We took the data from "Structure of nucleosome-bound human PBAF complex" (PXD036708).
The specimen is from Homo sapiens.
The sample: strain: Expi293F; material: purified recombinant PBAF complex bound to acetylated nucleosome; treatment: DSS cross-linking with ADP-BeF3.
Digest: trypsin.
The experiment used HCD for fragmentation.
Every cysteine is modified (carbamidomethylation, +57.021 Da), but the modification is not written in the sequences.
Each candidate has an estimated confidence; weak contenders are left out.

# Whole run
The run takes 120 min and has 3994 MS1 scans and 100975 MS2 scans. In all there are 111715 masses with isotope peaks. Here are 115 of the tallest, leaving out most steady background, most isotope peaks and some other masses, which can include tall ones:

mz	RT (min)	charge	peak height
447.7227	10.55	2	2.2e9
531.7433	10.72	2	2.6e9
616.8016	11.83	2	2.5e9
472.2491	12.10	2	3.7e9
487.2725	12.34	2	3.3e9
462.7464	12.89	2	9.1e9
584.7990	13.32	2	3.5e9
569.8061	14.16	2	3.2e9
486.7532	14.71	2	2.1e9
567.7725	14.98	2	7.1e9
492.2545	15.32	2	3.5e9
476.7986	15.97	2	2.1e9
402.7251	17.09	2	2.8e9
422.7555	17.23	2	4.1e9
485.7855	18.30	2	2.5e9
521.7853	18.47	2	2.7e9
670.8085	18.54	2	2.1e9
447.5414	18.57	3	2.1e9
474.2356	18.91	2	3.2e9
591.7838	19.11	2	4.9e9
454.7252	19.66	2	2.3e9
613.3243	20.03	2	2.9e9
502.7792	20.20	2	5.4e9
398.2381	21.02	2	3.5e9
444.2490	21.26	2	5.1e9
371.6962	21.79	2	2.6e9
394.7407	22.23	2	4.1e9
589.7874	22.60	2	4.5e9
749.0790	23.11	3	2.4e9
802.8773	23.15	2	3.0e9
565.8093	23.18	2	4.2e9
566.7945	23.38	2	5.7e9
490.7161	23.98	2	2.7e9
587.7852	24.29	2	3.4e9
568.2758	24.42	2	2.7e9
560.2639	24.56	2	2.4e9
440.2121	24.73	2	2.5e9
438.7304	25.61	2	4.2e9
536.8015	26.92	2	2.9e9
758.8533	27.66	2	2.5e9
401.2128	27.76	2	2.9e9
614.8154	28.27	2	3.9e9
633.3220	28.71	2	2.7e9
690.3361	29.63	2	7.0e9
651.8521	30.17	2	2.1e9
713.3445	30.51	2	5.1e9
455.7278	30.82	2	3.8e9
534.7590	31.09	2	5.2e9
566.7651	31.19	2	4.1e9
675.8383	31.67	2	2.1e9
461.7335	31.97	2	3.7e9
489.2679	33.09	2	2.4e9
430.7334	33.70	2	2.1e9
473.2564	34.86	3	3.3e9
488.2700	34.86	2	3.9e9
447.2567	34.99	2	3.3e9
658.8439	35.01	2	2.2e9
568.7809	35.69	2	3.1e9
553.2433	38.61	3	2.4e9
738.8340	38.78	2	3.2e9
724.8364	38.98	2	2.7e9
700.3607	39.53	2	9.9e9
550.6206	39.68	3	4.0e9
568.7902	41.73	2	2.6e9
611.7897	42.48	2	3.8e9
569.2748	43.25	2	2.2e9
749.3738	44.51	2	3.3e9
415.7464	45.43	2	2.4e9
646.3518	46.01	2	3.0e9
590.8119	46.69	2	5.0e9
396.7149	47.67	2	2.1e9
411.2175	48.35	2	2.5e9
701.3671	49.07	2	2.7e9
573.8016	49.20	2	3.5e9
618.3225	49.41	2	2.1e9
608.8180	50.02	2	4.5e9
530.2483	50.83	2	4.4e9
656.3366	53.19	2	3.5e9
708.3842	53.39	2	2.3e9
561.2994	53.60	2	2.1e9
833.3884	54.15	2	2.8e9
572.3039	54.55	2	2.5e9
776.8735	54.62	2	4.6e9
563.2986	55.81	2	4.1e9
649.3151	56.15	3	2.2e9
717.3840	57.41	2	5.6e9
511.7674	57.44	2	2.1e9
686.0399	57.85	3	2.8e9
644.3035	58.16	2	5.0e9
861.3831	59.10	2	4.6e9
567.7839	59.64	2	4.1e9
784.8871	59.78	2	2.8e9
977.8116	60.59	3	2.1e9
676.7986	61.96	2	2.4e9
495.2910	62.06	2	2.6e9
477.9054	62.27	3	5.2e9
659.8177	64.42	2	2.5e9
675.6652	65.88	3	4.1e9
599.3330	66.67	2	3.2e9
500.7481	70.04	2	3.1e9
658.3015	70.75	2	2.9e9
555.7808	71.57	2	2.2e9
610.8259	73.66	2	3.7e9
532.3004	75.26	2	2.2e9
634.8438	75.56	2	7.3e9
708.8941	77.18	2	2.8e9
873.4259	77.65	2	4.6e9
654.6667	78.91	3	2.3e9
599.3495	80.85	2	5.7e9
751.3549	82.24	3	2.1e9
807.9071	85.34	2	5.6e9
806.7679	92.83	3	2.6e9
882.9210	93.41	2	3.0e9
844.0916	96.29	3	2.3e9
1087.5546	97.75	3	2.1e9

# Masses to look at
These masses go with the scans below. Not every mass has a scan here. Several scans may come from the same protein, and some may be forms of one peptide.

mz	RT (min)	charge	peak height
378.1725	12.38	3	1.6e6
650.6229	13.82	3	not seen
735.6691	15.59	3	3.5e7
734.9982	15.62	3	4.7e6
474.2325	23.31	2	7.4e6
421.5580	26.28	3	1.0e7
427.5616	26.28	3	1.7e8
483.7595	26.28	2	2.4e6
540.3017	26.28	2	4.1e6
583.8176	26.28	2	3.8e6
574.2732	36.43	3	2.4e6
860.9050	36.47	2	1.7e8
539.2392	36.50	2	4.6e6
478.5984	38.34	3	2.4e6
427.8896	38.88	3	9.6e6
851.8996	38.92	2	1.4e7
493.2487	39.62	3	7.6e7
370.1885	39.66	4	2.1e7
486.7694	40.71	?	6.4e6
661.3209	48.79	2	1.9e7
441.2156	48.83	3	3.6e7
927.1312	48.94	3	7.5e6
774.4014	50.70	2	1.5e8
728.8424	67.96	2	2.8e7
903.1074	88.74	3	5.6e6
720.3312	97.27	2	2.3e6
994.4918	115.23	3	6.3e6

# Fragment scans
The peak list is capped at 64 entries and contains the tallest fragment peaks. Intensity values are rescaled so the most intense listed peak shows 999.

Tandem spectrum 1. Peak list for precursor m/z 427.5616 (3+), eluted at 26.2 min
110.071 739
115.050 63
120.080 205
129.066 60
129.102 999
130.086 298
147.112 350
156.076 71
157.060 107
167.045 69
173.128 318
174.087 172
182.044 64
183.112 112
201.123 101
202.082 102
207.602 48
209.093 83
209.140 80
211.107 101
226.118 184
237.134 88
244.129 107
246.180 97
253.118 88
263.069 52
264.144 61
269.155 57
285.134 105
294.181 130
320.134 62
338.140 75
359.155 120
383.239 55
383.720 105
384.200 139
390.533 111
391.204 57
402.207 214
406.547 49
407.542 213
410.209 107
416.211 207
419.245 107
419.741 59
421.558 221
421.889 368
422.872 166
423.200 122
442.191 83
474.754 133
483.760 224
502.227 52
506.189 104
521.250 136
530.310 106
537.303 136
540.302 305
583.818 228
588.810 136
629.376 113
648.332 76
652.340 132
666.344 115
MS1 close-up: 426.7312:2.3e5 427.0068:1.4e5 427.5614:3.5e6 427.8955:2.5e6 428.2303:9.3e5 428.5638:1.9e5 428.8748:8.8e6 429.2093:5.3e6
Top candidate: NSLEAHVFHVK
Probability: 99%
Also possible: none close
From: Heat shock 70 kDa protein 6 (HSPA6, P17066)
Annotated peaks: [(147.112, "y_1 +K"), (246.180, "y_2 +V"), (383.239, "y_3 +H"), (530.310, "y_4 +F"), (629.376, "y_5 +V"), (383.720, "y_6^2 +H"), (483.760, "y_8^2 +EA"), (540.302, "y_9^2 +L"), (583.818, "y_10^2 +S"), (202.082, "b_2 +NS"), (129.102, "y_1-H2O"), (130.086, "y_1-NH3"), (474.754, "y_8-H2O^2"), (174.087, "a_2"), (421.558, "precursor-H2O^3"), (421.889, "precursor-NH3^3"), (173.128, "internal-SL-CO"), (183.112, "internal-SL-H2O"), (201.123, "internal-SL"), (209.140, "internal-HV-CO"), (237.134, "internal-HV"), (285.134, "internal-FH"), (384.200, "internal-HVF"), (110.071, "immonium H"), (120.080, "immonium F")]

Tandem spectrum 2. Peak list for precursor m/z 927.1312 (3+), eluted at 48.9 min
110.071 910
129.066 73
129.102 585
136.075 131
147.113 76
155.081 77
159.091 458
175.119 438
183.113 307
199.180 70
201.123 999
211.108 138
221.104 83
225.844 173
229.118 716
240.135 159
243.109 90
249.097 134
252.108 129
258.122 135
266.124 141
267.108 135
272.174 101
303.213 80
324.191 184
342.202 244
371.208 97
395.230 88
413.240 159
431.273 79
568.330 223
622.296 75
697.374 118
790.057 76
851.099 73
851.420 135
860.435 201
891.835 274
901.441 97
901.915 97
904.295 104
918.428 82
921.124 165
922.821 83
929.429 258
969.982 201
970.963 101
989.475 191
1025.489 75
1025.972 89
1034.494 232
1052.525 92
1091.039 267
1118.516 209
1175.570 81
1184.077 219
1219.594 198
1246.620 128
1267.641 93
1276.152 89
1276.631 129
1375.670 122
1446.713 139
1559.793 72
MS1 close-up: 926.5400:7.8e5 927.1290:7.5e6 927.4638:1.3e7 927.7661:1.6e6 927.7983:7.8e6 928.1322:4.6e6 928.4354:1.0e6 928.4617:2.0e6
Top candidate: EVLAWLEHNQLAEKEEYEHQKR
Probability: 99%
Also possible: none close
From: Heat shock 70 kDa protein 6 (HSPA6, P17066)
Annotated peaks: [(175.119, "y_1 +R"), (303.213, "y_2 +K"), (431.273, "y_3 +Q"), (568.330, "y_4 +H"), (697.374, "y_5 +E"), (860.435, "y_6 +Y"), (989.475, "y_7 +E"), (1118.516, "y_8 +E"), (1246.620, "y_9 +K"), (1375.670, "y_10 +E"), (1446.713, "y_11 +A"), (1559.793, "y_12 +L"), (901.441, "y_14^2 +NQ"), (969.982, "y_15^2 +H"), (1034.494, "y_16^2 +E"), (1091.039, "y_17^2 +L"), (1184.077, "y_18^2 +W"), (1219.594, "y_19^2 +A"), (1276.152, "y_20^2 +L"), (851.099, "y_20^3"), (229.118, "b_2 +EV"), (342.202, "b_3 +L"), (413.240, "b_4 +A"), (1025.489, "y_16-H2O^2"), (1025.972, "y_16-NH3^2"), (1175.570, "y_18-NH3^2"), (1267.641, "y_20-NH3^2"), (211.108, "b_2-H2O"), (324.191, "b_3-H2O"), (395.230, "b_4-H2O"), (201.123, "a_2"), (921.124, "precursor-H2O^3"), (243.109, "internal-NQ"), (249.097, "internal-EH-H2O"), (252.108, "internal-HN"), (258.122, "internal-AW"), (266.124, "internal-HQ"), (267.108, "internal-EH"), (371.208, "internal-LAW"), (110.071, "immonium H"), (136.075, "immonium Y"), (159.091, "immonium W")]

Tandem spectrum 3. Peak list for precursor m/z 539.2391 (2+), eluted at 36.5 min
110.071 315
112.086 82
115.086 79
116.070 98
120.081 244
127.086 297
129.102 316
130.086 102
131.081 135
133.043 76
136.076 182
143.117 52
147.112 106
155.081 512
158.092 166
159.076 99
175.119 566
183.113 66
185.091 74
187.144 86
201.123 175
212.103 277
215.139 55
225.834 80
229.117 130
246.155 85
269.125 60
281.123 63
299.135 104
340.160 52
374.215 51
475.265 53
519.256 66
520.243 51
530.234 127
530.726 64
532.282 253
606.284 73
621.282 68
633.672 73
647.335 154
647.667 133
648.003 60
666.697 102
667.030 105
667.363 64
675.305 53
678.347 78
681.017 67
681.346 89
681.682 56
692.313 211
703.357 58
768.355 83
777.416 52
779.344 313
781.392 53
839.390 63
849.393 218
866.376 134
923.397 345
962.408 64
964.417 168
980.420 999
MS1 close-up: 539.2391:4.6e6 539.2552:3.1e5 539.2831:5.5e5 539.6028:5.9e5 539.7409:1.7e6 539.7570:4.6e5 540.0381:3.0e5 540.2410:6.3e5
Top candidate: PGGSSCGTQAR
Probability: 99%
Also possible: none close
From: Heat shock 70 kDa protein 6 (HSPA6, P17066)
Annotated peaks: [(175.119, "y_1 +R"), (246.155, "y_2 +A"), (374.215, "y_3 +Q"), (475.265, "y_4 +T"), (532.282, "y_5 +G"), (692.313, "y_6 +C"), (779.344, "y_7 +S"), (866.376, "y_8 +S"), (923.397, "y_9 +G"), (980.420, "y_10 +G"), (155.081, "b_2 +PG"), (212.103, "b_3 +G"), (299.135, "b_4 +S"), (158.092, "y_1-NH3"), (962.408, "y_10-H2O"), (281.123, "b_4-H2O"), (127.086, "a_2"), (530.234, "precursor-H2O^2"), (530.726, "precursor-NH3^2"), (131.081, "internal-GT-CO"), (159.076, "internal-GT"), (112.086, "immonium R-NH3"), (133.043, "immonium C(cam)")]

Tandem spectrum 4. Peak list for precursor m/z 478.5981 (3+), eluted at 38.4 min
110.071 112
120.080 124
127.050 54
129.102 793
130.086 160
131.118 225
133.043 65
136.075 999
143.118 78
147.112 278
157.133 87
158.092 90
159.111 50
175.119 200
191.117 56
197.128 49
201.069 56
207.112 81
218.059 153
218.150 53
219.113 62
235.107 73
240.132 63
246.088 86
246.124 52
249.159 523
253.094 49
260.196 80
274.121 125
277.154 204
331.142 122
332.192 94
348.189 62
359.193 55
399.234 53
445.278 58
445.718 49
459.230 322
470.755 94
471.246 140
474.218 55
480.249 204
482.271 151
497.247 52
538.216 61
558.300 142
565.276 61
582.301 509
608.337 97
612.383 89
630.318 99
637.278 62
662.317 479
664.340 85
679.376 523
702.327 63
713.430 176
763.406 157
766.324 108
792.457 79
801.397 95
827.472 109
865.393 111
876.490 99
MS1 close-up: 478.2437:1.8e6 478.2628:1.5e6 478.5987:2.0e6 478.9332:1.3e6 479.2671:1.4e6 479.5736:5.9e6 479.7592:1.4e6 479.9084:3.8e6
Top candidate: AQIHDVVLVGGST(-h2o)R
Probability: 20%
Also possible: AQIHDVVLVGGS(-h2o)TR (20%); something else (60%)
Positional isomers that this scan does not fully resolve.
From: Heat shock 70 kDa protein 6 (HSPA6, P17066), if the peptide is right
Annotated peaks for the first candidate: [(175.119, "y_1 +R"), (459.230, "y_5"), (558.300, "y_6 +V"), (565.276, "b_5"), (664.340, "b_6 +V"), (763.406, "b_7 +V"), (876.490, "b_8 +L"), (158.092, "y_1-NH3"), (110.071, "immonium H")]

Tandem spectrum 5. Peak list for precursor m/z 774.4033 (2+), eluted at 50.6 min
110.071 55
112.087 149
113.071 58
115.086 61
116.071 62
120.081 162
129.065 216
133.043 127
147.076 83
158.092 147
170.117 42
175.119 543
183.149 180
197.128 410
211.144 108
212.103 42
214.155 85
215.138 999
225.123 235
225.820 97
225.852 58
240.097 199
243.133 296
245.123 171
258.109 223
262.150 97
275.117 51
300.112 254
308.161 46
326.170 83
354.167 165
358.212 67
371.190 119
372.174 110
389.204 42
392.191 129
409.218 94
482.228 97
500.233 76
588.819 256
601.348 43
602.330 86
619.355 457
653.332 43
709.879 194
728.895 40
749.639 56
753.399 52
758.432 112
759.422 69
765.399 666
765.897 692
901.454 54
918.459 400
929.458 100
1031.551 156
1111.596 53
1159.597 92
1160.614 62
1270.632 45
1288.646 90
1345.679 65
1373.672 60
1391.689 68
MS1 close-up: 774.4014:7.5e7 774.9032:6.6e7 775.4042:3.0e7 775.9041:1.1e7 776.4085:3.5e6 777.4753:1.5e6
Top candidate: ELEQICRPIFSR
Probability: 99%
Also possible: none close
From: Heat shock 70 kDa protein 6 (HSPA6, P17066)
Annotated peaks: [(175.119, "y_1 +R"), (262.150, "y_2 +S"), (409.218, "y_3 +F"), (619.355, "y_5 +PI"), (588.819, "y_9^2"), (653.332, "y_10^2 +E"), (709.879, "y_11^2 +L"), (243.133, "b_2 +EL"), (372.174, "b_3 +E"), (500.233, "b_4 +Q"), (1373.672, "b_11"), (158.092, "y_1-NH3"), (245.123, "y_2-NH3"), (392.191, "y_3-NH3"), (601.348, "y_5-H2O"), (602.330, "y_5-NH3"), (758.432, "y_6-NH3"), (918.459, "y_7-NH3"), (1031.551, "y_8-NH3"), (1159.597, "y_9-NH3"), (1288.646, "y_10-NH3"), (225.123, "b_2-H2O"), (354.167, "b_3-H2O"), (482.228, "b_4-H2O"), (215.138, "a_2"), (765.399, "precursor-H2O^2"), (183.149, "internal-PI-CO"), (211.144, "internal-PI"), (240.097, "internal-EQ-H2O"), (258.109, "internal-EQ"), (358.212, "internal-PIF"), (371.190, "internal-LEQ"), (112.087, "immonium R-NH3"), (120.081, "immonium F"), (133.043, "immonium C(cam)"), (765.897, "precursor-H2O^2 13C")]

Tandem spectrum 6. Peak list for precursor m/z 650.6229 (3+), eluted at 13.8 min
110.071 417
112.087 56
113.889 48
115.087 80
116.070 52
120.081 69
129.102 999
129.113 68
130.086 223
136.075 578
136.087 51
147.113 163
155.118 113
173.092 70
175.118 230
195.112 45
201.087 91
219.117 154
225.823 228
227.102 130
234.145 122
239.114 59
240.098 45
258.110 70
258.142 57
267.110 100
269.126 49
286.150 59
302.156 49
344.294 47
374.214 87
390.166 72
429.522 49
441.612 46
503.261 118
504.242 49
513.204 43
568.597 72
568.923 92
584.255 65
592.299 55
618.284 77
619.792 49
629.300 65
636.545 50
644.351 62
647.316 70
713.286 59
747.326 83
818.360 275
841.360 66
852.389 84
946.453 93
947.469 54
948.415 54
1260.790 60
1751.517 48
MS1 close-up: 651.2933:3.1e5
Top candidate: M(ox)VHEAEQYKAEDEAQR
Probability: 99%
Also possible: none close
From: Heat shock 70 kDa protein 6 (HSPA6, P17066)
Annotated peaks: [(175.118, "y_1 +R"), (374.214, "y_3 +AQ"), (503.261, "y_4 +E"), (618.284, "y_5 +D"), (747.326, "y_6 +E"), (818.360, "y_7 +A"), (946.453, "y_8 +K"), (852.389, "y_14^2"), (513.204, "b_4"), (584.255, "b_5 +A"), (713.286, "b_6 +E"), (841.360, "b_7 +Q"), (286.150, "y_2-NH3"), (219.117, "a_2"), (110.071, "immonium H"), (112.087, "immonium R-NH3"), (129.113, "immonium R"), (136.075, "immonium Y")]

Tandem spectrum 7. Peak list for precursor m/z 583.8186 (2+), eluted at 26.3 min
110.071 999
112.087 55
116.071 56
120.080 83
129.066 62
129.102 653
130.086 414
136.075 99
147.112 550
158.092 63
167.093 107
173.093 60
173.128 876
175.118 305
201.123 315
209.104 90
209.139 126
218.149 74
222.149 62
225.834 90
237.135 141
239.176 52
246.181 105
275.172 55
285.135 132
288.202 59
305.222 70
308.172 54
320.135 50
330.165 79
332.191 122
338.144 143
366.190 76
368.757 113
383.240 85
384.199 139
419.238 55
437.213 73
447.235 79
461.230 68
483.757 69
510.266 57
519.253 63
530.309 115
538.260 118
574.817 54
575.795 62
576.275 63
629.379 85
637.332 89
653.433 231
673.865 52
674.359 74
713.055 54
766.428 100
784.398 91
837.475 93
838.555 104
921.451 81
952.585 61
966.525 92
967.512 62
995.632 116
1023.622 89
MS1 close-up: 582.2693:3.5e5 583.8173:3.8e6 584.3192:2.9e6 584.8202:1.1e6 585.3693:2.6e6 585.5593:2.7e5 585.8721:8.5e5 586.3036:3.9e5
Against scan 1, this peptide measures about 114.04 Da lighter. The two peak together, so the shorter may have broken off the longer in the ion source. Recurring here: scan 1's y_1, y_2, y_3, y_4, y_5 and y_8^2.
Top candidate: SLEAHVFHVK
Probability: 99%
Also possible: none close
From: Heat shock 70 kDa protein 6 (HSPA6, P17066)
Annotated peaks: [(147.112, "y_1 +K"), (246.181, "y_2 +V"), (383.240, "y_3 +H"), (530.309, "y_4 +F"), (629.379, "y_5 +V"), (766.428, "y_6 +H"), (837.475, "y_7 +A"), (419.238, "y_7^2"), (966.525, "y_8 +E"), (483.757, "y_8^2"), (201.123, "b_2 +SL"), (330.165, "b_3 +E"), (538.260, "b_5 +AH"), (637.332, "b_6 +V"), (784.398, "b_7 +F"), (921.451, "b_8 +H"), (461.230, "b_8^2"), (129.102, "y_1-H2O"), (130.086, "y_1-NH3"), (173.128, "a_2"), (510.266, "a_5"), (574.817, "precursor-H2O^2"), (209.104, "internal-AH"), (209.139, "internal-HV-CO"), (237.135, "internal-HV"), (285.135, "internal-FH"), (308.172, "internal-AHV"), (320.135, "internal-EAH-H2O"), (338.144, "internal-EAH"), (437.213, "internal-EAHV"), (110.071, "immonium H"), (120.080, "immonium F")]

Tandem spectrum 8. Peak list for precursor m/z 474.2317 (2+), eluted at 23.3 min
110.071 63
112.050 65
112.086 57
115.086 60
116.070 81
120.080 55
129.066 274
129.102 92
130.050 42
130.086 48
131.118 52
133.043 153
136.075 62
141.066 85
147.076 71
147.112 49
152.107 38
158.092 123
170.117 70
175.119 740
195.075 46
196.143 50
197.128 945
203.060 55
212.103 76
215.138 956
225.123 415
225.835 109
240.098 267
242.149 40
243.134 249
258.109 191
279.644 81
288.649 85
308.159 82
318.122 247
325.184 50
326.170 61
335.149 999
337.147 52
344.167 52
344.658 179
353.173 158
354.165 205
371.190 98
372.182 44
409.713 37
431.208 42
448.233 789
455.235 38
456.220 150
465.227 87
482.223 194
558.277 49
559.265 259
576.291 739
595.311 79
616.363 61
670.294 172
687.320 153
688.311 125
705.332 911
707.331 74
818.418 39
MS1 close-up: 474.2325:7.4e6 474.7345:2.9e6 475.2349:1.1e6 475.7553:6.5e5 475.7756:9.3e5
Compared with scan 5, the neutral mass is about 600.34 Da lighter. Shared peaks include that scan's b_2 and y_1. Moved by the same mass, divided by the ion's charge: that scan's y_9^2 to 288.649 (y_4^2 here), y_11^2 to 409.713 (y_6^2 here).
Top candidate: ELEQICR
Probability: 99%
Also possible: none close
From: Heat shock 70 kDa protein 6 (HSPA6, P17066)
Annotated peaks: [(175.119, "y_1 +R"), (335.149, "y_2 +C"), (448.233, "y_3 +I"), (576.291, "y_4 +Q"), (288.649, "y_4^2"), (705.332, "y_5 +E"), (353.173, "y_5^2"), (818.418, "y_6 +L"), (409.713, "y_6^2"), (243.134, "b_2 +EL"), (158.092, "y_1-NH3"), (318.122, "y_2-NH3"), (431.208, "y_3-NH3"), (558.277, "y_4-H2O"), (559.265, "y_4-NH3"), (687.320, "y_5-H2O"), (688.311, "y_5-NH3"), (344.167, "y_5-H2O^2"), (344.658, "y_5-NH3^2"), (225.123, "b_2-H2O"), (354.165, "b_3-H2O"), (482.223, "b_4-H2O"), (595.311, "b_5-H2O"), (215.138, "a_2"), (465.227, "precursor-H2O^2"), (240.098, "internal-EQ-H2O"), (242.149, "internal-QI"), (258.109, "internal-EQ"), (371.190, "internal-LEQ"), (112.086, "immonium R-NH3"), (133.043, "immonium C(cam)")]

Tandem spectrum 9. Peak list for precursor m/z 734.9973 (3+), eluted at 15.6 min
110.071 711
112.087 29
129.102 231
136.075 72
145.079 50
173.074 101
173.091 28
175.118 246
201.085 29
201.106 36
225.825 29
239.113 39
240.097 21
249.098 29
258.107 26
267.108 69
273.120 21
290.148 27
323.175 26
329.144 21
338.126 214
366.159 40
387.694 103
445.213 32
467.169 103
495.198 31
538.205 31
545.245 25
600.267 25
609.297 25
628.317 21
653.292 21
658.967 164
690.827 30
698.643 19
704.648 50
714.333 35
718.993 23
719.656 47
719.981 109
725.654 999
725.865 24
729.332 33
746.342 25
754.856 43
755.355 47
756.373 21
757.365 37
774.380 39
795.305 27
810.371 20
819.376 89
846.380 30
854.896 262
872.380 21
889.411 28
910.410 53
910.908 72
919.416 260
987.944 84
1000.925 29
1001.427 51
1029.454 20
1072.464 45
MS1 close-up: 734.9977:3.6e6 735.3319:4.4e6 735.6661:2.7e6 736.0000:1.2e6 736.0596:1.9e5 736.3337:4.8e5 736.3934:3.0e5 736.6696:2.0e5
Top candidate: not identified

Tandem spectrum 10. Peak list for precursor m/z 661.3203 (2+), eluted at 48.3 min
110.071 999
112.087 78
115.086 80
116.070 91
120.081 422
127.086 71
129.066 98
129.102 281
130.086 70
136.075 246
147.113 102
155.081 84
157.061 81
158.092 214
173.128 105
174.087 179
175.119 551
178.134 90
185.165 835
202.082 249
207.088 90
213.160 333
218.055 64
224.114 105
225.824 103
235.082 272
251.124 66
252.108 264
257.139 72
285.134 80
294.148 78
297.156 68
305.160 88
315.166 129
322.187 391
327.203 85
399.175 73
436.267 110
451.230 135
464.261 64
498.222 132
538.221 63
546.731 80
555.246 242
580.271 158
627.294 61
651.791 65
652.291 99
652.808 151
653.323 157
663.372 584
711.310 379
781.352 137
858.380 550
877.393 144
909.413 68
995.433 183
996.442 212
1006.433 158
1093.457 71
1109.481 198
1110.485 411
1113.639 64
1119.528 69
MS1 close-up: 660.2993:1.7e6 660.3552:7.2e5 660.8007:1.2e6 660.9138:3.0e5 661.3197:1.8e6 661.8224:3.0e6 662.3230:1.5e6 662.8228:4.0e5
Top candidate: LVNHFMEEFR
Probability: 99%
Also possible: none close
From: Heat shock 70 kDa protein 6 (HSPA6, P17066) (or a close relative)
Annotated peaks: [(175.119, "y_1 +R"), (322.187, "y_2 +F"), (451.230, "y_3 +E"), (580.271, "y_4 +E"), (711.310, "y_5 +M"), (858.380, "y_6 +F"), (995.433, "y_7 +H"), (498.222, "y_7^2"), (1109.481, "y_8 +N"), (555.246, "y_8^2"), (213.160, "b_2 +LV"), (327.203, "b_3 +N"), (464.261, "b_4 +H"), (158.092, "y_1-NH3"), (305.160, "y_2-NH3"), (546.731, "y_8-NH3^2"), (185.165, "a_2"), (436.267, "a_4"), (652.808, "precursor-NH3^2"), (224.114, "internal-NH-CO"), (252.108, "internal-NH"), (257.139, "internal-HF-CO"), (285.134, "internal-HF"), (399.175, "internal-NHF"), (110.071, "immonium H"), (112.087, "immonium R-NH3"), (120.081, "immonium F"), (996.442, "y_7 13C")]

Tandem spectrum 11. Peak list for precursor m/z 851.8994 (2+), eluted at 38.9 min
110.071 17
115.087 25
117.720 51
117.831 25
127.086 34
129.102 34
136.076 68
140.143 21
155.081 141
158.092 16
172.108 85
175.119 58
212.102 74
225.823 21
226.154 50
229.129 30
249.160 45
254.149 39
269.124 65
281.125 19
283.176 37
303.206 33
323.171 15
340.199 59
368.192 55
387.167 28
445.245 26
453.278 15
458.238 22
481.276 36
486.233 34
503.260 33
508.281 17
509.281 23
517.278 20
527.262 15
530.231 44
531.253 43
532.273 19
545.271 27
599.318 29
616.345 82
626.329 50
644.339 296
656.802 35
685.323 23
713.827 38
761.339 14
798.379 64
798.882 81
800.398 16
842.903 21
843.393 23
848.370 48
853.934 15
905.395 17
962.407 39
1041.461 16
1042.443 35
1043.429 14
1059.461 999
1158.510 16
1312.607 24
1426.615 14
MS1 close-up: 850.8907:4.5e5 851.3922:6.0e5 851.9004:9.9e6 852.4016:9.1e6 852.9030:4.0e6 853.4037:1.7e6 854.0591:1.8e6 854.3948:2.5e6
Top candidate: LYGGPGVPGGSS(-h2o)CGTQAR
Probability: 75%
Also possible: LYGGPGVPGGS(-h2o)SCGTQAR (10%); something else (15%)
Positional isomers that this scan does not fully resolve.
From: Heat shock 70 kDa protein 6 (HSPA6, P17066)
Annotated peaks for the first candidate: [(175.119, "y_1 +R"), (761.339, "y_7"), (848.370, "y_8 +S"), (905.395, "y_9 +G"), (962.407, "y_10 +G"), (1059.461, "y_11 +P"), (530.231, "y_11^2"), (1158.510, "y_12 +V"), (1312.607, "y_14 +PG"), (656.802, "y_14^2"), (685.323, "y_15^2 +G"), (713.827, "y_16^2 +G"), (545.271, "b_6"), (644.339, "b_7 +V"), (158.092, "y_1-NH3"), (229.129, "y_2-NH3"), (458.238, "y_4-NH3"), (1041.461, "y_11-H2O"), (1042.443, "y_11-NH3"), (527.262, "b_6-H2O"), (626.329, "b_7-H2O"), (249.160, "a_2"), (517.278, "a_6"), (616.345, "a_7"), (842.903, "precursor-H2O^2"), (843.393, "precursor-NH3^2"), (127.086, "internal-GP-CO"), (155.081, "internal-GP"), (212.102, "internal-GGP"), (254.149, "internal-PGV"), (269.124, "internal-GGPG"), (136.076, "immonium Y")]

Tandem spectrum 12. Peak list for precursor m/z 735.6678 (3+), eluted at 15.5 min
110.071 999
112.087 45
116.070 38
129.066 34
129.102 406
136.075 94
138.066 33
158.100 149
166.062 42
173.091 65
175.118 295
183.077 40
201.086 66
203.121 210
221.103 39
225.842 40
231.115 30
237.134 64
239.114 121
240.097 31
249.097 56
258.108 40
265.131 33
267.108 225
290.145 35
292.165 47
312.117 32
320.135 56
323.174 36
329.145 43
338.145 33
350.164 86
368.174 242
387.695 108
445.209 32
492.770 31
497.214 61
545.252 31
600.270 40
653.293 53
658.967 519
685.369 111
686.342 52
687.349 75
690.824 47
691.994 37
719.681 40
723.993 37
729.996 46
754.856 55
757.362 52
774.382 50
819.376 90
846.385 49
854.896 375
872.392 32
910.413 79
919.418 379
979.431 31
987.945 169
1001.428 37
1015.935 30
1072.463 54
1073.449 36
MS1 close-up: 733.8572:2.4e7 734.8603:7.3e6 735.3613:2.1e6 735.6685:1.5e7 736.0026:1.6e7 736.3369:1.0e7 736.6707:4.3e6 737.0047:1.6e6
Top candidate: MVHEAEQYKAEDEAQRDR
Probability: 99%
Also possible: none close
From: Heat shock 70 kDa protein 6 (HSPA6, P17066)
Annotated peaks: [(175.118, "y_1 +R"), (290.145, "y_2 +D"), (323.174, "y_5^2 +AQR"), (774.382, "y_6 +E"), (387.695, "y_6^2"), (445.209, "y_7^2 +D"), (545.252, "y_9^2 +AE"), (690.824, "y_11^2 +YK"), (754.856, "y_12^2 +Q"), (819.376, "y_13^2 +E"), (854.896, "y_14^2 +A"), (919.418, "y_15^2 +E"), (987.945, "y_16^2 +H"), (658.967, "y_16^3"), (231.115, "b_2 +MV"), (368.174, "b_3 +H"), (497.214, "b_4 +E"), (1015.935, "b_17^2"), (757.362, "y_6-NH3"), (1001.428, "y_8-NH3"), (1072.463, "y_9-NH3"), (846.385, "y_14-NH3^2"), (910.413, "y_15-H2O^2"), (979.431, "y_16-NH3^2"), (350.164, "b_3-H2O"), (203.121, "a_2"), (729.996, "precursor-NH3^3"), (173.091, "internal-EA-CO"), (183.077, "internal-EA-H2O"), (201.086, "internal-EA"), (237.134, "internal-VH"), (239.114, "internal-HE-CO"), (240.097, "internal-EQ-H2O"), (249.097, "internal-HE-H2O"), (258.108, "internal-EQ"), (267.108, "internal-HE"), (292.165, "internal-YK"), (320.135, "internal-HEA-H2O"), (329.145, "internal-AEQ"), (338.145, "internal-HEA"), (110.071, "immonium H"), (112.087, "immonium R-NH3"), (136.075, "immonium Y")]

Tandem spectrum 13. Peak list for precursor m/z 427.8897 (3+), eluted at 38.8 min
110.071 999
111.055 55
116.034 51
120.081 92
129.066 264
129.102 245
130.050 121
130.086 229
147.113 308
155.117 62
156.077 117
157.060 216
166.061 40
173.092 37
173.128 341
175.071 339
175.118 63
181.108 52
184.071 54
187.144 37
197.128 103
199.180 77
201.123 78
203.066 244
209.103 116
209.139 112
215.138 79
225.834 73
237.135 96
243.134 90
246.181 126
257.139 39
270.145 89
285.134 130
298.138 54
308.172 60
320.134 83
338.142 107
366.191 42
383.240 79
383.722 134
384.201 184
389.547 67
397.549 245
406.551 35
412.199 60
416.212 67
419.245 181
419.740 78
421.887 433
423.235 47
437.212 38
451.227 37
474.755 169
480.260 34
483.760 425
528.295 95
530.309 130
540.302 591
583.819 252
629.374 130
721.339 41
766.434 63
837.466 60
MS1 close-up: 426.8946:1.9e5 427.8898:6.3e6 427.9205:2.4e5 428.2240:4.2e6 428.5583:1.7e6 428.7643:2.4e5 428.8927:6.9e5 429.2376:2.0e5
Against scan 1, the neutral mass is about 0.98 Da heavier. The peaks in common include scan 1's y_2, y_3, y_4, y_5, y_6^2, y_8^2, y_9^2 and y_10^2. Shifted by that mass: scan 1's b_2 to 203.066.
Top candidate: N(deam)SLEAHVFHVK
Probability: 99%
Also possible: none close
From: Heat shock 70 kDa protein 6 (HSPA6, P17066)
Annotated peaks: [(147.113, "y_1 +K"), (246.181, "y_2 +V"), (383.240, "y_3 +H"), (530.309, "y_4 +F"), (629.374, "y_5 +V"), (766.434, "y_6 +H"), (383.722, "y_6^2"), (837.466, "y_7 +A"), (483.760, "y_8^2 +E"), (540.302, "y_9^2 +L"), (583.819, "y_10^2 +S"), (389.547, "y_10^3"), (203.066, "b_2 +N(deam)S"), (129.102, "y_1-H2O"), (130.086, "y_1-NH3"), (474.755, "y_8-H2O^2"), (298.138, "b_3-H2O"), (175.071, "a_2"), (421.887, "precursor-H2O^3"), (173.128, "internal-SL-CO"), (181.108, "internal-AH-CO"), (201.123, "internal-SL"), (209.103, "internal-AH"), (209.139, "internal-HV-CO"), (215.138, "internal-LE-CO"), (237.135, "internal-HV"), (243.134, "internal-LE"), (257.139, "internal-FH-CO"), (285.134, "internal-FH"), (308.172, "internal-AHV"), (384.201, "internal-HVF"), (437.212, "internal-EAHV"), (451.227, "internal-LEAH"), (110.071, "immonium H"), (120.081, "immonium F")]

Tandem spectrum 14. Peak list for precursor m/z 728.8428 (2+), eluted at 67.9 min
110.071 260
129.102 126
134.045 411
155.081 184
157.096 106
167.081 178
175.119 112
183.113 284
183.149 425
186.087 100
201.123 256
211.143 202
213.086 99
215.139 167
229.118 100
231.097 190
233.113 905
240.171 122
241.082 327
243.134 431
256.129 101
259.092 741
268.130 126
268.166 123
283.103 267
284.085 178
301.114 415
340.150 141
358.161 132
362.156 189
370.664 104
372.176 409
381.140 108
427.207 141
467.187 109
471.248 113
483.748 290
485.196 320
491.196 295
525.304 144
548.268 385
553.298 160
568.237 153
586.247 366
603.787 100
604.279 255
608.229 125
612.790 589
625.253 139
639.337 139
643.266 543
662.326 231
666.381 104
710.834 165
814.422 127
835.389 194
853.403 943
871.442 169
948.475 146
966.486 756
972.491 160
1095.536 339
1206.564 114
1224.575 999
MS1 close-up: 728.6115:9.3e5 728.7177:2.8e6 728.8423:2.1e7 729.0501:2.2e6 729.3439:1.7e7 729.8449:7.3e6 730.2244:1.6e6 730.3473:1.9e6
Top candidate: QGDPSTGPIIEEVD
Probability: 99%
Also possible: none close
From: Heat shock 70 kDa protein 6 (HSPA6, P17066)
Annotated peaks: [(134.045, "y_1 +D"), (233.113, "y_2 +V"), (362.156, "y_3 +E"), (491.196, "y_4 +E"), (604.279, "y_5 +I"), (814.422, "y_7 +PI"), (871.442, "y_8 +G"), (972.491, "y_9 +T"), (186.087, "b_2 +QG"), (301.114, "b_3 +D"), (485.196, "b_5 +PS"), (586.247, "b_6 +T"), (643.266, "b_7 +G"), (853.403, "b_9 +PI"), (966.486, "b_10 +I"), (1095.536, "b_11 +E"), (1224.575, "b_12 +E"), (283.103, "b_3-H2O"), (284.085, "b_3-NH3"), (381.140, "b_4-NH3"), (467.187, "b_5-H2O"), (568.237, "b_6-H2O"), (625.253, "b_7-H2O"), (835.389, "b_9-H2O"), (948.475, "b_10-H2O"), (1206.564, "b_12-H2O"), (155.081, "internal-GP"), (183.149, "internal-PI-CO"), (201.123, "internal-EV-CO"), (211.143, "internal-PI"), (213.086, "internal-DP"), (215.139, "internal-IE-CO"), (229.118, "internal-EV"), (231.097, "internal-EE-CO"), (241.082, "internal-EE-H2O"), (243.134, "internal-IE"), (256.129, "internal-TGP"), (259.092, "internal-EE"), (268.166, "internal-GPI"), (340.150, "internal-EEV-H2O"), (358.161, "internal-EEV"), (372.176, "internal-IEE"), (471.248, "internal-IEEV"), (553.298, "internal-PSTGPI")]

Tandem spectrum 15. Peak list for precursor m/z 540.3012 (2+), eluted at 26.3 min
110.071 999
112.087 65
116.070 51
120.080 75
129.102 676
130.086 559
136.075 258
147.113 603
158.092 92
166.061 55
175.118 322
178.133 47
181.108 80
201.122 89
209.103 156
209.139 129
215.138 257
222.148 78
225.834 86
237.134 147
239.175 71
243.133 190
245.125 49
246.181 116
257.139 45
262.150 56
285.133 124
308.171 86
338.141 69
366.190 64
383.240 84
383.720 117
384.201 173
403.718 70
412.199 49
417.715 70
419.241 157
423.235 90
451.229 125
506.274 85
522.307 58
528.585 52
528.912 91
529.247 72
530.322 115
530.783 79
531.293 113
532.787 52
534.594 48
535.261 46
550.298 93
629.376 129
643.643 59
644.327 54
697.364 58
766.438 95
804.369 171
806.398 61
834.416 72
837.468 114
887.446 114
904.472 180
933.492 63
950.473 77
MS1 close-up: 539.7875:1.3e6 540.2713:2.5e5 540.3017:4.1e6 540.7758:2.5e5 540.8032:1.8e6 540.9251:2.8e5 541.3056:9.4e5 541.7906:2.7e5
Relative to scan 7, the neutral mass is about 87.03 Da lighter. The two peak together, so the shorter may have broken off the longer in the ion source. Recurring here: scan 7's y_1, y_2, y_3, y_5, y_6, y_7 and y_7^2. Moved by the same mass: that scan's b_3 to 243.133 (b_2 here), b_5 to 451.229 (b_4 here), b_6 to 550.298 (b_5 here), b_7 to 697.364 (b_6 here), b_8 to 834.416 (b_7 here).
Top candidate: LEAHVFHVK
Probability: 99%
Also possible: none close
From: Heat shock 70 kDa protein 6 (HSPA6, P17066)
Annotated peaks: [(147.113, "y_1 +K"), (246.181, "y_2 +V"), (383.240, "y_3 +H"), (629.376, "y_5 +VF"), (766.438, "y_6 +H"), (383.720, "y_6^2"), (837.468, "y_7 +A"), (419.241, "y_7^2"), (243.133, "b_2 +LE"), (451.229, "b_4 +AH"), (550.298, "b_5 +V"), (697.364, "b_6 +F"), (834.416, "b_7 +H"), (417.715, "b_7^2"), (933.492, "b_8 +V"), (129.102, "y_1-H2O"), (130.086, "y_1-NH3"), (215.138, "a_2"), (423.235, "a_4"), (531.293, "precursor-H2O^2"), (181.108, "internal-AH-CO"), (209.103, "internal-AH"), (209.139, "internal-HV-CO"), (237.134, "internal-HV"), (257.139, "internal-FH-CO"), (285.133, "internal-FH"), (308.171, "internal-AHV"), (384.201, "internal-HVF"), (110.071, "immonium H"), (120.080, "immonium F")]

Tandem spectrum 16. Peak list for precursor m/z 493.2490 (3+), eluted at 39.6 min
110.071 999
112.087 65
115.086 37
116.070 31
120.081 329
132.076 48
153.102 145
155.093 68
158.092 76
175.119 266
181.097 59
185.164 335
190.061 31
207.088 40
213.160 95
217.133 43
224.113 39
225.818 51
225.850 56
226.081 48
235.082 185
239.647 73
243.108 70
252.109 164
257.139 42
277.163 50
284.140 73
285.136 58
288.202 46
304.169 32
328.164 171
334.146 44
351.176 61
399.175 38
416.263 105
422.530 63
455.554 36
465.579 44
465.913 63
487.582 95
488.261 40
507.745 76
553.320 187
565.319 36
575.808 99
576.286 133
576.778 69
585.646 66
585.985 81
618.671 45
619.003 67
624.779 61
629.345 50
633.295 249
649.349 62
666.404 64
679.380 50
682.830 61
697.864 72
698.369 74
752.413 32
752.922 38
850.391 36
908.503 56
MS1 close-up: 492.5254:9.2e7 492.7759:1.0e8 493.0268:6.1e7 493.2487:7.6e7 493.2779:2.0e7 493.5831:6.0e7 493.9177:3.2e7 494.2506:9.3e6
Compared with scan 10, the neutral mass is about 156.10 Da heavier. Recurring here: that scan's b_2 and y_1. Shifted by that mass, divided by the ion's charge: that scan's y_8^2 to 633.295 (y_9^2 here).
Top candidate: LVNHFMEEFRR
Probability: 99%
Also possible: none close
From: Heat shock 70 kDa protein 6 (HSPA6, P17066) (or a close relative)
Annotated peaks: [(175.119, "y_1 +R"), (239.647, "y_3^2 +FR"), (304.169, "y_4^2 +E"), (507.745, "y_7^2 +FME"), (633.295, "y_9^2 +NH"), (422.530, "y_9^3"), (682.830, "y_10^2 +V"), (455.554, "y_10^3"), (213.160, "b_2 +LV"), (158.092, "y_1-NH3"), (850.391, "y_6-NH3"), (624.779, "y_9-NH3^2"), (185.164, "a_2"), (224.113, "internal-NH-CO"), (252.109, "internal-NH"), (257.139, "internal-HF-CO"), (285.136, "internal-HF"), (351.176, "internal-VNH"), (399.175, "internal-NHF"), (110.071, "immonium H"), (112.087, "immonium R-NH3"), (120.081, "immonium F")]

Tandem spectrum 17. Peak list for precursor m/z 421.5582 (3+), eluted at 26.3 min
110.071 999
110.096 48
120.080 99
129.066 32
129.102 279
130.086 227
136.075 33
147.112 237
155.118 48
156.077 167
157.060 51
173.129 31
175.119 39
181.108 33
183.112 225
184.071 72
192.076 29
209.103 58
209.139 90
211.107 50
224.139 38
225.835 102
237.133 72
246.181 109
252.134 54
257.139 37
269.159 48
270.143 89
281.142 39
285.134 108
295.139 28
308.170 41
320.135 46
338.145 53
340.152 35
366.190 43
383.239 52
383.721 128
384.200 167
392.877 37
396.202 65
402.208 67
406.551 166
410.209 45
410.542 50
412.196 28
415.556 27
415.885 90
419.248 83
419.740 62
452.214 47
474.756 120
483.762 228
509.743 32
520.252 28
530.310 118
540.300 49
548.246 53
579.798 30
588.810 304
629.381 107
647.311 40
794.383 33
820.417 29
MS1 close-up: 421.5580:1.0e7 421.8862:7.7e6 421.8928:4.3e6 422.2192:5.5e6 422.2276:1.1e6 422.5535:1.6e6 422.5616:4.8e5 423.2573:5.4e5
Against scan 1, the neutral mass is about 18.01 Da lighter. The peaks in common include scan 1's y_1, y_2, y_3, y_4, y_5, y_6^2, y_8^2 and y_9^2. Moved by the same mass: that scan's b_2 to 184.071.
Top candidate: NS(-h2o)LEAHVFHVK
Probability: 85%
Also possible: something else (15%)
From: Heat shock 70 kDa protein 6 (HSPA6, P17066)
Annotated peaks: [(147.112, "y_1 +K"), (246.181, "y_2 +V"), (383.239, "y_3 +H"), (530.310, "y_4 +F"), (629.381, "y_5 +V"), (383.721, "y_6^2 +H"), (483.762, "y_8^2 +EA"), (540.300, "y_9^2 +L"), (184.071, "b_2 +NS(-h2o)"), (129.102, "y_1-H2O"), (130.086, "y_1-NH3"), (474.756, "y_8-H2O^2"), (156.077, "a_2"), (269.159, "a_3"), (415.556, "precursor-H2O^3"), (415.885, "precursor-NH3^3"), (155.118, "internal-S(-h2o)L-CO"), (181.108, "internal-AH-CO"), (183.112, "internal-S(-h2o)L"), (209.103, "internal-AH"), (209.139, "internal-HV-CO"), (237.133, "internal-HV"), (257.139, "internal-FH-CO"), (285.134, "internal-FH"), (308.170, "internal-AHV"), (320.135, "internal-EAH-H2O"), (338.145, "internal-EAH"), (384.200, "internal-HVF"), (110.071, "immonium H"), (120.080, "immonium F")]

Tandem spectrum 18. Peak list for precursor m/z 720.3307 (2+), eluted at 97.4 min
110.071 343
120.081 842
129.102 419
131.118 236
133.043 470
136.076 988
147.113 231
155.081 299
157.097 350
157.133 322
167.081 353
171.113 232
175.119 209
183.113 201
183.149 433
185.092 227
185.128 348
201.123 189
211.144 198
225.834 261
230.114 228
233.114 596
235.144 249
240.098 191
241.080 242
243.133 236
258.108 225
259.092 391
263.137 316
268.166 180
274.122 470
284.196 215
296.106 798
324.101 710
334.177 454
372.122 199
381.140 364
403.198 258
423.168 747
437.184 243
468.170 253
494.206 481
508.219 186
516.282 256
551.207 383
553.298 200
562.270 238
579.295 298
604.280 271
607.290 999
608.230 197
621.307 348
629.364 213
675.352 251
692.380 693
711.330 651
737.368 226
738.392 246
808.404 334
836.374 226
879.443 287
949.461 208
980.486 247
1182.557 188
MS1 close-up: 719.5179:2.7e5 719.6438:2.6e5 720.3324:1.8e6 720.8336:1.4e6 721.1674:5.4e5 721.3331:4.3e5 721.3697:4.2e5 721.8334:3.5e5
Against scan 14, this peptide measures about 17.02 Da lighter. Shared peaks include that scan's y_2 and y_5. Shifted by that mass: scan 14's b_5 to 468.170, b_9 to 836.374, b_10 to 949.461.
Top candidate: (pyro)-QGDPSTGPIIEEVD
Probability: 90%
Also possible: none close
From: Heat shock 70 kDa protein 6 (HSPA6, P17066)
Annotated peaks: [(233.114, "y_2 +VD"), (604.280, "y_5 +IEE"), (381.140, "b_4"), (468.170, "b_5 +S"), (836.374, "b_9"), (949.461, "b_10 +I"), (551.207, "b_6-H2O"), (608.230, "b_7-H2O"), (711.330, "precursor-H2O^2")]

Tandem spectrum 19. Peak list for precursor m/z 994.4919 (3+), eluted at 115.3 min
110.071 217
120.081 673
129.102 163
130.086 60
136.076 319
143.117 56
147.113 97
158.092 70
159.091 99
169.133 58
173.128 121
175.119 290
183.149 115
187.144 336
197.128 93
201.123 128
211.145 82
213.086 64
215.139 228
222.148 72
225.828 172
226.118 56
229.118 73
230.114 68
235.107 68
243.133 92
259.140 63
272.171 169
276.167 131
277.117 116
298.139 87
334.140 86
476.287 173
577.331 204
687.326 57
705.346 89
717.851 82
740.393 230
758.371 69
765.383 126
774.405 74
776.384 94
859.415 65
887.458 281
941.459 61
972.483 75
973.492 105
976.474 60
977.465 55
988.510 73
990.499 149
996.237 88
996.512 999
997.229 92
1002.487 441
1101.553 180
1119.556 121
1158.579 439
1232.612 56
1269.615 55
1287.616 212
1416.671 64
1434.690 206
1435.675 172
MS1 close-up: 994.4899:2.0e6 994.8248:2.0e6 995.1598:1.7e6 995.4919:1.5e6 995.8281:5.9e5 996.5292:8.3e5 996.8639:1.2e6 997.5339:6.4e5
Top candidate: TLSSSTQATLEIDSLFEGVDFYTSITR
Probability: 99%
Also possible: none close
From: Heat shock 70 kDa protein 6 (HSPA6, P17066)
Annotated peaks: [(175.119, "y_1 +R"), (276.167, "y_2 +T"), (476.287, "y_4 +SI"), (577.331, "y_5 +T"), (740.393, "y_6 +Y"), (887.458, "y_7 +F"), (1002.487, "y_8 +D"), (1101.553, "y_9 +V"), (1158.579, "y_10 +G"), (1287.616, "y_11 +E"), (717.851, "y_12^2 +F"), (774.405, "y_13^2 +L"), (215.139, "b_2 +TL"), (705.346, "b_7"), (776.384, "b_8 +A"), (990.499, "b_10 +TL"), (1119.556, "b_11 +E"), (1434.690, "b_14 +IDS"), (158.092, "y_1-NH3"), (259.140, "y_2-NH3"), (1269.615, "y_11-H2O"), (765.383, "y_13-H2O^2"), (197.128, "b_2-H2O"), (687.326, "b_7-H2O"), (758.371, "b_8-H2O"), (859.415, "b_9-H2O"), (972.483, "b_10-H2O"), (973.492, "b_10-NH3"), (1416.671, "b_14-H2O"), (187.144, "a_2"), (173.128, "internal-LS-CO"), (201.123, "internal-LS"), (229.118, "internal-ID"), (230.114, "internal-TQ"), (243.133, "internal-LE"), (277.117, "internal-FE"), (334.140, "internal-FEG"), (120.081, "immonium F"), (136.076, "immonium Y")]

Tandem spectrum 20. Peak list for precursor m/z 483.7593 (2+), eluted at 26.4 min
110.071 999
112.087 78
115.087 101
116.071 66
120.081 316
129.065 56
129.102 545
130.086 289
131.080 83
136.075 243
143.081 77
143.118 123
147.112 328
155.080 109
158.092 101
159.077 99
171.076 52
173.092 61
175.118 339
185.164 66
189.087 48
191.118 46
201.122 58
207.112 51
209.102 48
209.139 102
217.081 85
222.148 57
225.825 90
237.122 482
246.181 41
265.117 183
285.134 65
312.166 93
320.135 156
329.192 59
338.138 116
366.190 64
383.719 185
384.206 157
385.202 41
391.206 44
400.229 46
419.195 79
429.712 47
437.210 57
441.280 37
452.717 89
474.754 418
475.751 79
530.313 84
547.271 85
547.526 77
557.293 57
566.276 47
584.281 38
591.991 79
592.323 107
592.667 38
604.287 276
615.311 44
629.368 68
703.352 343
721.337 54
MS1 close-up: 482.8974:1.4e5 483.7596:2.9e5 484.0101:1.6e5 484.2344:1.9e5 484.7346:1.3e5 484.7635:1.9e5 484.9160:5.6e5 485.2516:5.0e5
Compared with scan 15, the neutral mass is about 113.08 Da lighter. The two peak together, so the shorter may have broken off the longer in the ion source. Recurring here: scan 15's y_1, y_2, y_5 and y_6^2. Moved by the same mass: that scan's b_4 to 338.138 (b_3 here), b_5 to 437.210 (b_4 here), b_6 to 584.281 (b_5 here), b_7 to 721.337 (b_6 here).
Top candidate: EAHVFHVK
Probability: 99%
Also possible: none close
From: Heat shock 70 kDa protein 6 (HSPA6, P17066)
Annotated peaks: [(147.112, "y_1 +K"), (246.181, "y_2 +V"), (530.313, "y_4 +FH"), (629.368, "y_5 +V"), (383.719, "y_6^2 +H"), (338.138, "b_3 +EAH"), (437.210, "b_4 +V"), (584.281, "b_5 +F"), (721.337, "b_6 +H"), (129.102, "y_1-H2O"), (130.086, "y_1-NH3"), (320.135, "b_3-H2O"), (419.195, "b_4-H2O"), (566.276, "b_5-H2O"), (173.092, "a_2"), (474.754, "precursor-H2O^2"), (110.071, "immonium H"), (120.081, "immonium F")]

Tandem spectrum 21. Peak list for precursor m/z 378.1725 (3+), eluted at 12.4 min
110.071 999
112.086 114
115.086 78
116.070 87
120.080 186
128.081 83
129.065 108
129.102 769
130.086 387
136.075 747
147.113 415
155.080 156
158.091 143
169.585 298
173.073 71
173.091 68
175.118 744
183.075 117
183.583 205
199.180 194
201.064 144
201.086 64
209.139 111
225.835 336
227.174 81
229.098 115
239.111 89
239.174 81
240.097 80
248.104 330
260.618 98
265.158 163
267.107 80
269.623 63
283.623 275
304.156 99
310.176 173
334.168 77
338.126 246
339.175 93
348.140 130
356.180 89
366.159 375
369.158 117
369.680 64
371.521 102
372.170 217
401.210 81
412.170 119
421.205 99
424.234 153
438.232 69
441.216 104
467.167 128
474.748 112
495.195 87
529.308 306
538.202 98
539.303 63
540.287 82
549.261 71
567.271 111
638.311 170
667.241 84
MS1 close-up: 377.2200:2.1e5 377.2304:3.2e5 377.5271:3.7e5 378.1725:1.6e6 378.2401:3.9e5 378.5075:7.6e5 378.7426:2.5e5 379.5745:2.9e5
Top candidate: M(ox)VHE(-h2o)AEQYK
Probability: 65%
Also possible: something else (35%)
From: Heat shock 70 kDa protein 6 (HSPA6, P17066), if the peptide is right
Annotated peaks: [(147.113, "y_1 +K"), (310.176, "y_2 +Y"), (438.232, "y_3 +Q"), (567.271, "y_4 +E"), (638.311, "y_5 +A"), (495.195, "b_4"), (248.104, "b_4^2"), (283.623, "b_5^2 +A"), (348.140, "b_6^2 +E"), (412.170, "b_7^2 +Q"), (129.102, "y_1-H2O"), (130.086, "y_1-NH3"), (421.205, "y_3-NH3"), (549.261, "y_4-H2O"), (229.098, "b_2-H2O"), (366.159, "b_3-H2O"), (183.583, "b_3-H2O^2"), (356.180, "a_3"), (372.170, "precursor-H2O^3"), (155.080, "internal-E(-h2o)A-CO"), (173.091, "internal-AE-CO"), (183.075, "internal-E(-h2o)A"), (201.086, "internal-AE"), (110.071, "immonium H"), (136.075, "immonium Y")]

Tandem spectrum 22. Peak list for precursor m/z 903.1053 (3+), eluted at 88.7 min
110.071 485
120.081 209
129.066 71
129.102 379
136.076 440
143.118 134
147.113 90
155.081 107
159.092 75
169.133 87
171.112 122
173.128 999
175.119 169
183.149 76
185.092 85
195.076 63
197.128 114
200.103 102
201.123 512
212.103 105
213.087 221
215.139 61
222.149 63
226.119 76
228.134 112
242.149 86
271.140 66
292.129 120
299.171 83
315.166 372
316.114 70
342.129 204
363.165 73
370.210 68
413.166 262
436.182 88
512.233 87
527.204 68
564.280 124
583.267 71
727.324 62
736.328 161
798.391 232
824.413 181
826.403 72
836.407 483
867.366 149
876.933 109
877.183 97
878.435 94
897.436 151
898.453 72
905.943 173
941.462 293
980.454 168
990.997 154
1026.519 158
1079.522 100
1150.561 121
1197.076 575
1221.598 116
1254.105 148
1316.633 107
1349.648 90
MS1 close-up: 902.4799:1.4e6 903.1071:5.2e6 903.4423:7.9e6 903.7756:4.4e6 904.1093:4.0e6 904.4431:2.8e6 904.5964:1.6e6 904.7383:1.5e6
Top candidate: SINPDEAVAYGAAVQAAVLMGDKCEK
Probability: 99%
Also possible: none close
From: Heat shock 70 kDa protein 6 (HSPA6, P17066)
Annotated peaks: [(147.113, "y_1 +K"), (436.182, "y_3 +CE"), (564.280, "y_4 +K"), (736.328, "y_6 +GD"), (867.366, "y_7 +M"), (980.454, "y_8 +L"), (1079.522, "y_9 +V"), (1150.561, "y_10 +A"), (1221.598, "y_11 +A"), (1349.648, "y_12 +Q"), (824.413, "y_16^2"), (905.943, "y_17^2 +Y"), (941.462, "y_18^2 +A"), (990.997, "y_19^2 +V"), (1026.519, "y_20^2 +A"), (1197.076, "y_23^2 +PDE"), (798.391, "y_23^3"), (1254.105, "y_24^2 +N"), (836.407, "y_24^3"), (201.123, "b_2 +SI"), (315.166, "b_3 +N"), (727.324, "b_7"), (897.436, "b_9 +VA"), (129.102, "y_1-H2O"), (173.128, "a_2"), (129.066, "internal-GA"), (143.118, "internal-AV-CO"), (171.112, "internal-AV"), (185.092, "internal-PD-CO"), (200.103, "internal-QA"), (212.103, "internal-NP"), (213.087, "internal-PD"), (228.134, "internal-IN"), (242.149, "internal-AVA"), (271.140, "internal-QAA"), (292.129, "internal-AYG"), (299.171, "internal-AVQ"), (316.114, "internal-DEA"), (342.129, "internal-PDE"), (363.165, "internal-AYGA"), (370.210, "internal-AAVQ"), (413.166, "internal-PDEA"), (512.233, "internal-PDEAV"), (583.267, "internal-PDEAVA"), (136.076, "immonium Y")]

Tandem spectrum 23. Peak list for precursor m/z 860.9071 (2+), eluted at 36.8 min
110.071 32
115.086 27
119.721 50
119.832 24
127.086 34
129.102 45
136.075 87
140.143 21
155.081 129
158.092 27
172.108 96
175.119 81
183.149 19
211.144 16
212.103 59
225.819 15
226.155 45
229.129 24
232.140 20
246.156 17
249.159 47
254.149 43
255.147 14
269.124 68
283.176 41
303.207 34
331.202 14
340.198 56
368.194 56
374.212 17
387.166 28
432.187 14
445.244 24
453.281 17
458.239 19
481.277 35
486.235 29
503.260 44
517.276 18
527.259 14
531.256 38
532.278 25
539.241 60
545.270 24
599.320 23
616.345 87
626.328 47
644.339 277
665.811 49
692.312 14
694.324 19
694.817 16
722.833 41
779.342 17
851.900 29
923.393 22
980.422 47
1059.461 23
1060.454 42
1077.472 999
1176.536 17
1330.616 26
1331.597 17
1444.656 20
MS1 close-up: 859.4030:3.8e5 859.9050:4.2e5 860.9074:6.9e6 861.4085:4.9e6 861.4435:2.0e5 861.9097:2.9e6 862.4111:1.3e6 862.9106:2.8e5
Relative to scan 3, this peptide measures about 643.34 Da heavier. Shared peaks include scan 3's y_1, y_2, y_3, y_5, y_6, y_7, y_9 and y_10.
Top candidate: LYGGPGVPGGSSCGTQAR
Probability: 99%
Also possible: none close
From: Heat shock 70 kDa protein 6 (HSPA6, P17066)
Annotated peaks: [(175.119, "y_1 +R"), (246.156, "y_2 +A"), (374.212, "y_3 +Q"), (532.278, "y_5 +GT"), (692.312, "y_6 +C"), (779.342, "y_7 +S"), (923.393, "y_9 +GS"), (980.422, "y_10 +G"), (1077.472, "y_11 +P"), (539.241, "y_11^2"), (1176.536, "y_12 +V"), (1330.616, "y_14 +PG"), (665.811, "y_14^2"), (694.324, "y_15^2 +G"), (1444.656, "y_16 +G"), (722.833, "y_16^2"), (545.270, "b_6"), (644.339, "b_7 +V"), (158.092, "y_1-NH3"), (229.129, "y_2-NH3"), (458.239, "y_4-NH3"), (1059.461, "y_11-H2O"), (1060.454, "y_11-NH3"), (527.259, "b_6-H2O"), (626.328, "b_7-H2O"), (249.159, "a_2"), (517.276, "a_6"), (616.345, "a_7"), (851.900, "precursor-H2O^2"), (127.086, "internal-GP-CO"), (155.081, "internal-GP"), (212.103, "internal-GGP"), (254.149, "internal-PGV"), (269.124, "internal-GGPG"), (136.075, "immonium Y")]

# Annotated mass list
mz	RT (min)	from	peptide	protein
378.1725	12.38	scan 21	M(ox)VHE(-h2o)AEQYK (uncertain)	HSPA6, if the peptide is right
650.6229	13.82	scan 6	M(ox)VHEAEQYKAEDEAQR	HSPA6
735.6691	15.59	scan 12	MVHEAEQYKAEDEAQRDR	HSPA6
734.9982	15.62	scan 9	unassigned	-
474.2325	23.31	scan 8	ELEQICR	HSPA6
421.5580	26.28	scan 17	NS(-h2o)LEAHVFHVK	HSPA6
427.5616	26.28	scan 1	NSLEAHVFHVK	HSPA6
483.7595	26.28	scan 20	EAHVFHVK	HSPA6
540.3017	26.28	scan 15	LEAHVFHVK	HSPA6
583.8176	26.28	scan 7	SLEAHVFHVK	HSPA6
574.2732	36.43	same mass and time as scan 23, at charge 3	LYGGPGVPGGSSCGTQAR	HSPA6
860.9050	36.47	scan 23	LYGGPGVPGGSSCGTQAR	HSPA6
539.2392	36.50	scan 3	PGGSSCGTQAR	HSPA6
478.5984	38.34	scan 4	AQIHDVVLVGGST(-h2o)R (only a guess)	HSPA6, if the peptide is right
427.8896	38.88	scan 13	N(deam)SLEAHVFHVK	HSPA6
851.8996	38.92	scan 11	LYGGPGVPGGSS(-h2o)CGTQAR (site uncertain)	HSPA6
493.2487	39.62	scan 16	LVNHFMEEFRR	HSPA6 (or a close relative)
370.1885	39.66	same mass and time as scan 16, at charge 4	LVNHFMEEFRR	HSPA6 (or a close relative)
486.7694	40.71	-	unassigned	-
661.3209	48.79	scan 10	LVNHFMEEFR	HSPA6 (or a close relative)
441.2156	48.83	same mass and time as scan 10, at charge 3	LVNHFMEEFR	HSPA6 (or a close relative)
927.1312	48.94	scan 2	EVLAWLEHNQLAEKEEYEHQKR	HSPA6
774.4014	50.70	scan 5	ELEQICRPIFSR	HSPA6
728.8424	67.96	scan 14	QGDPSTGPIIEEVD	HSPA6
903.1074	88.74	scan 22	SINPDEAVAYGAAVQAAVLMGDKCEK	HSPA6
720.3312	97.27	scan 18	(pyro)-QGDPSTGPIIEEVD	HSPA6
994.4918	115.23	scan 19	TLSSSTQATLEIDSLFEGVDFYTSITR	HSPA6

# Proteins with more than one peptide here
- Scans 1, 2, 3, 5, 6, 7, 8, 10, 11, 12, 13, 14, 15, 16, 17, 18, 19, 20, 22 and 23: 16 peptides of Heat shock 70 kDa protein 6 (HSPA6, P17066). These scans cover residues 239-249, 275-301, 364-389, 520-537, 542-552 and 578-643 of its 643 residues. 2 of the peptides could also come from a close relative. Scans 4 and 21 may belong here too.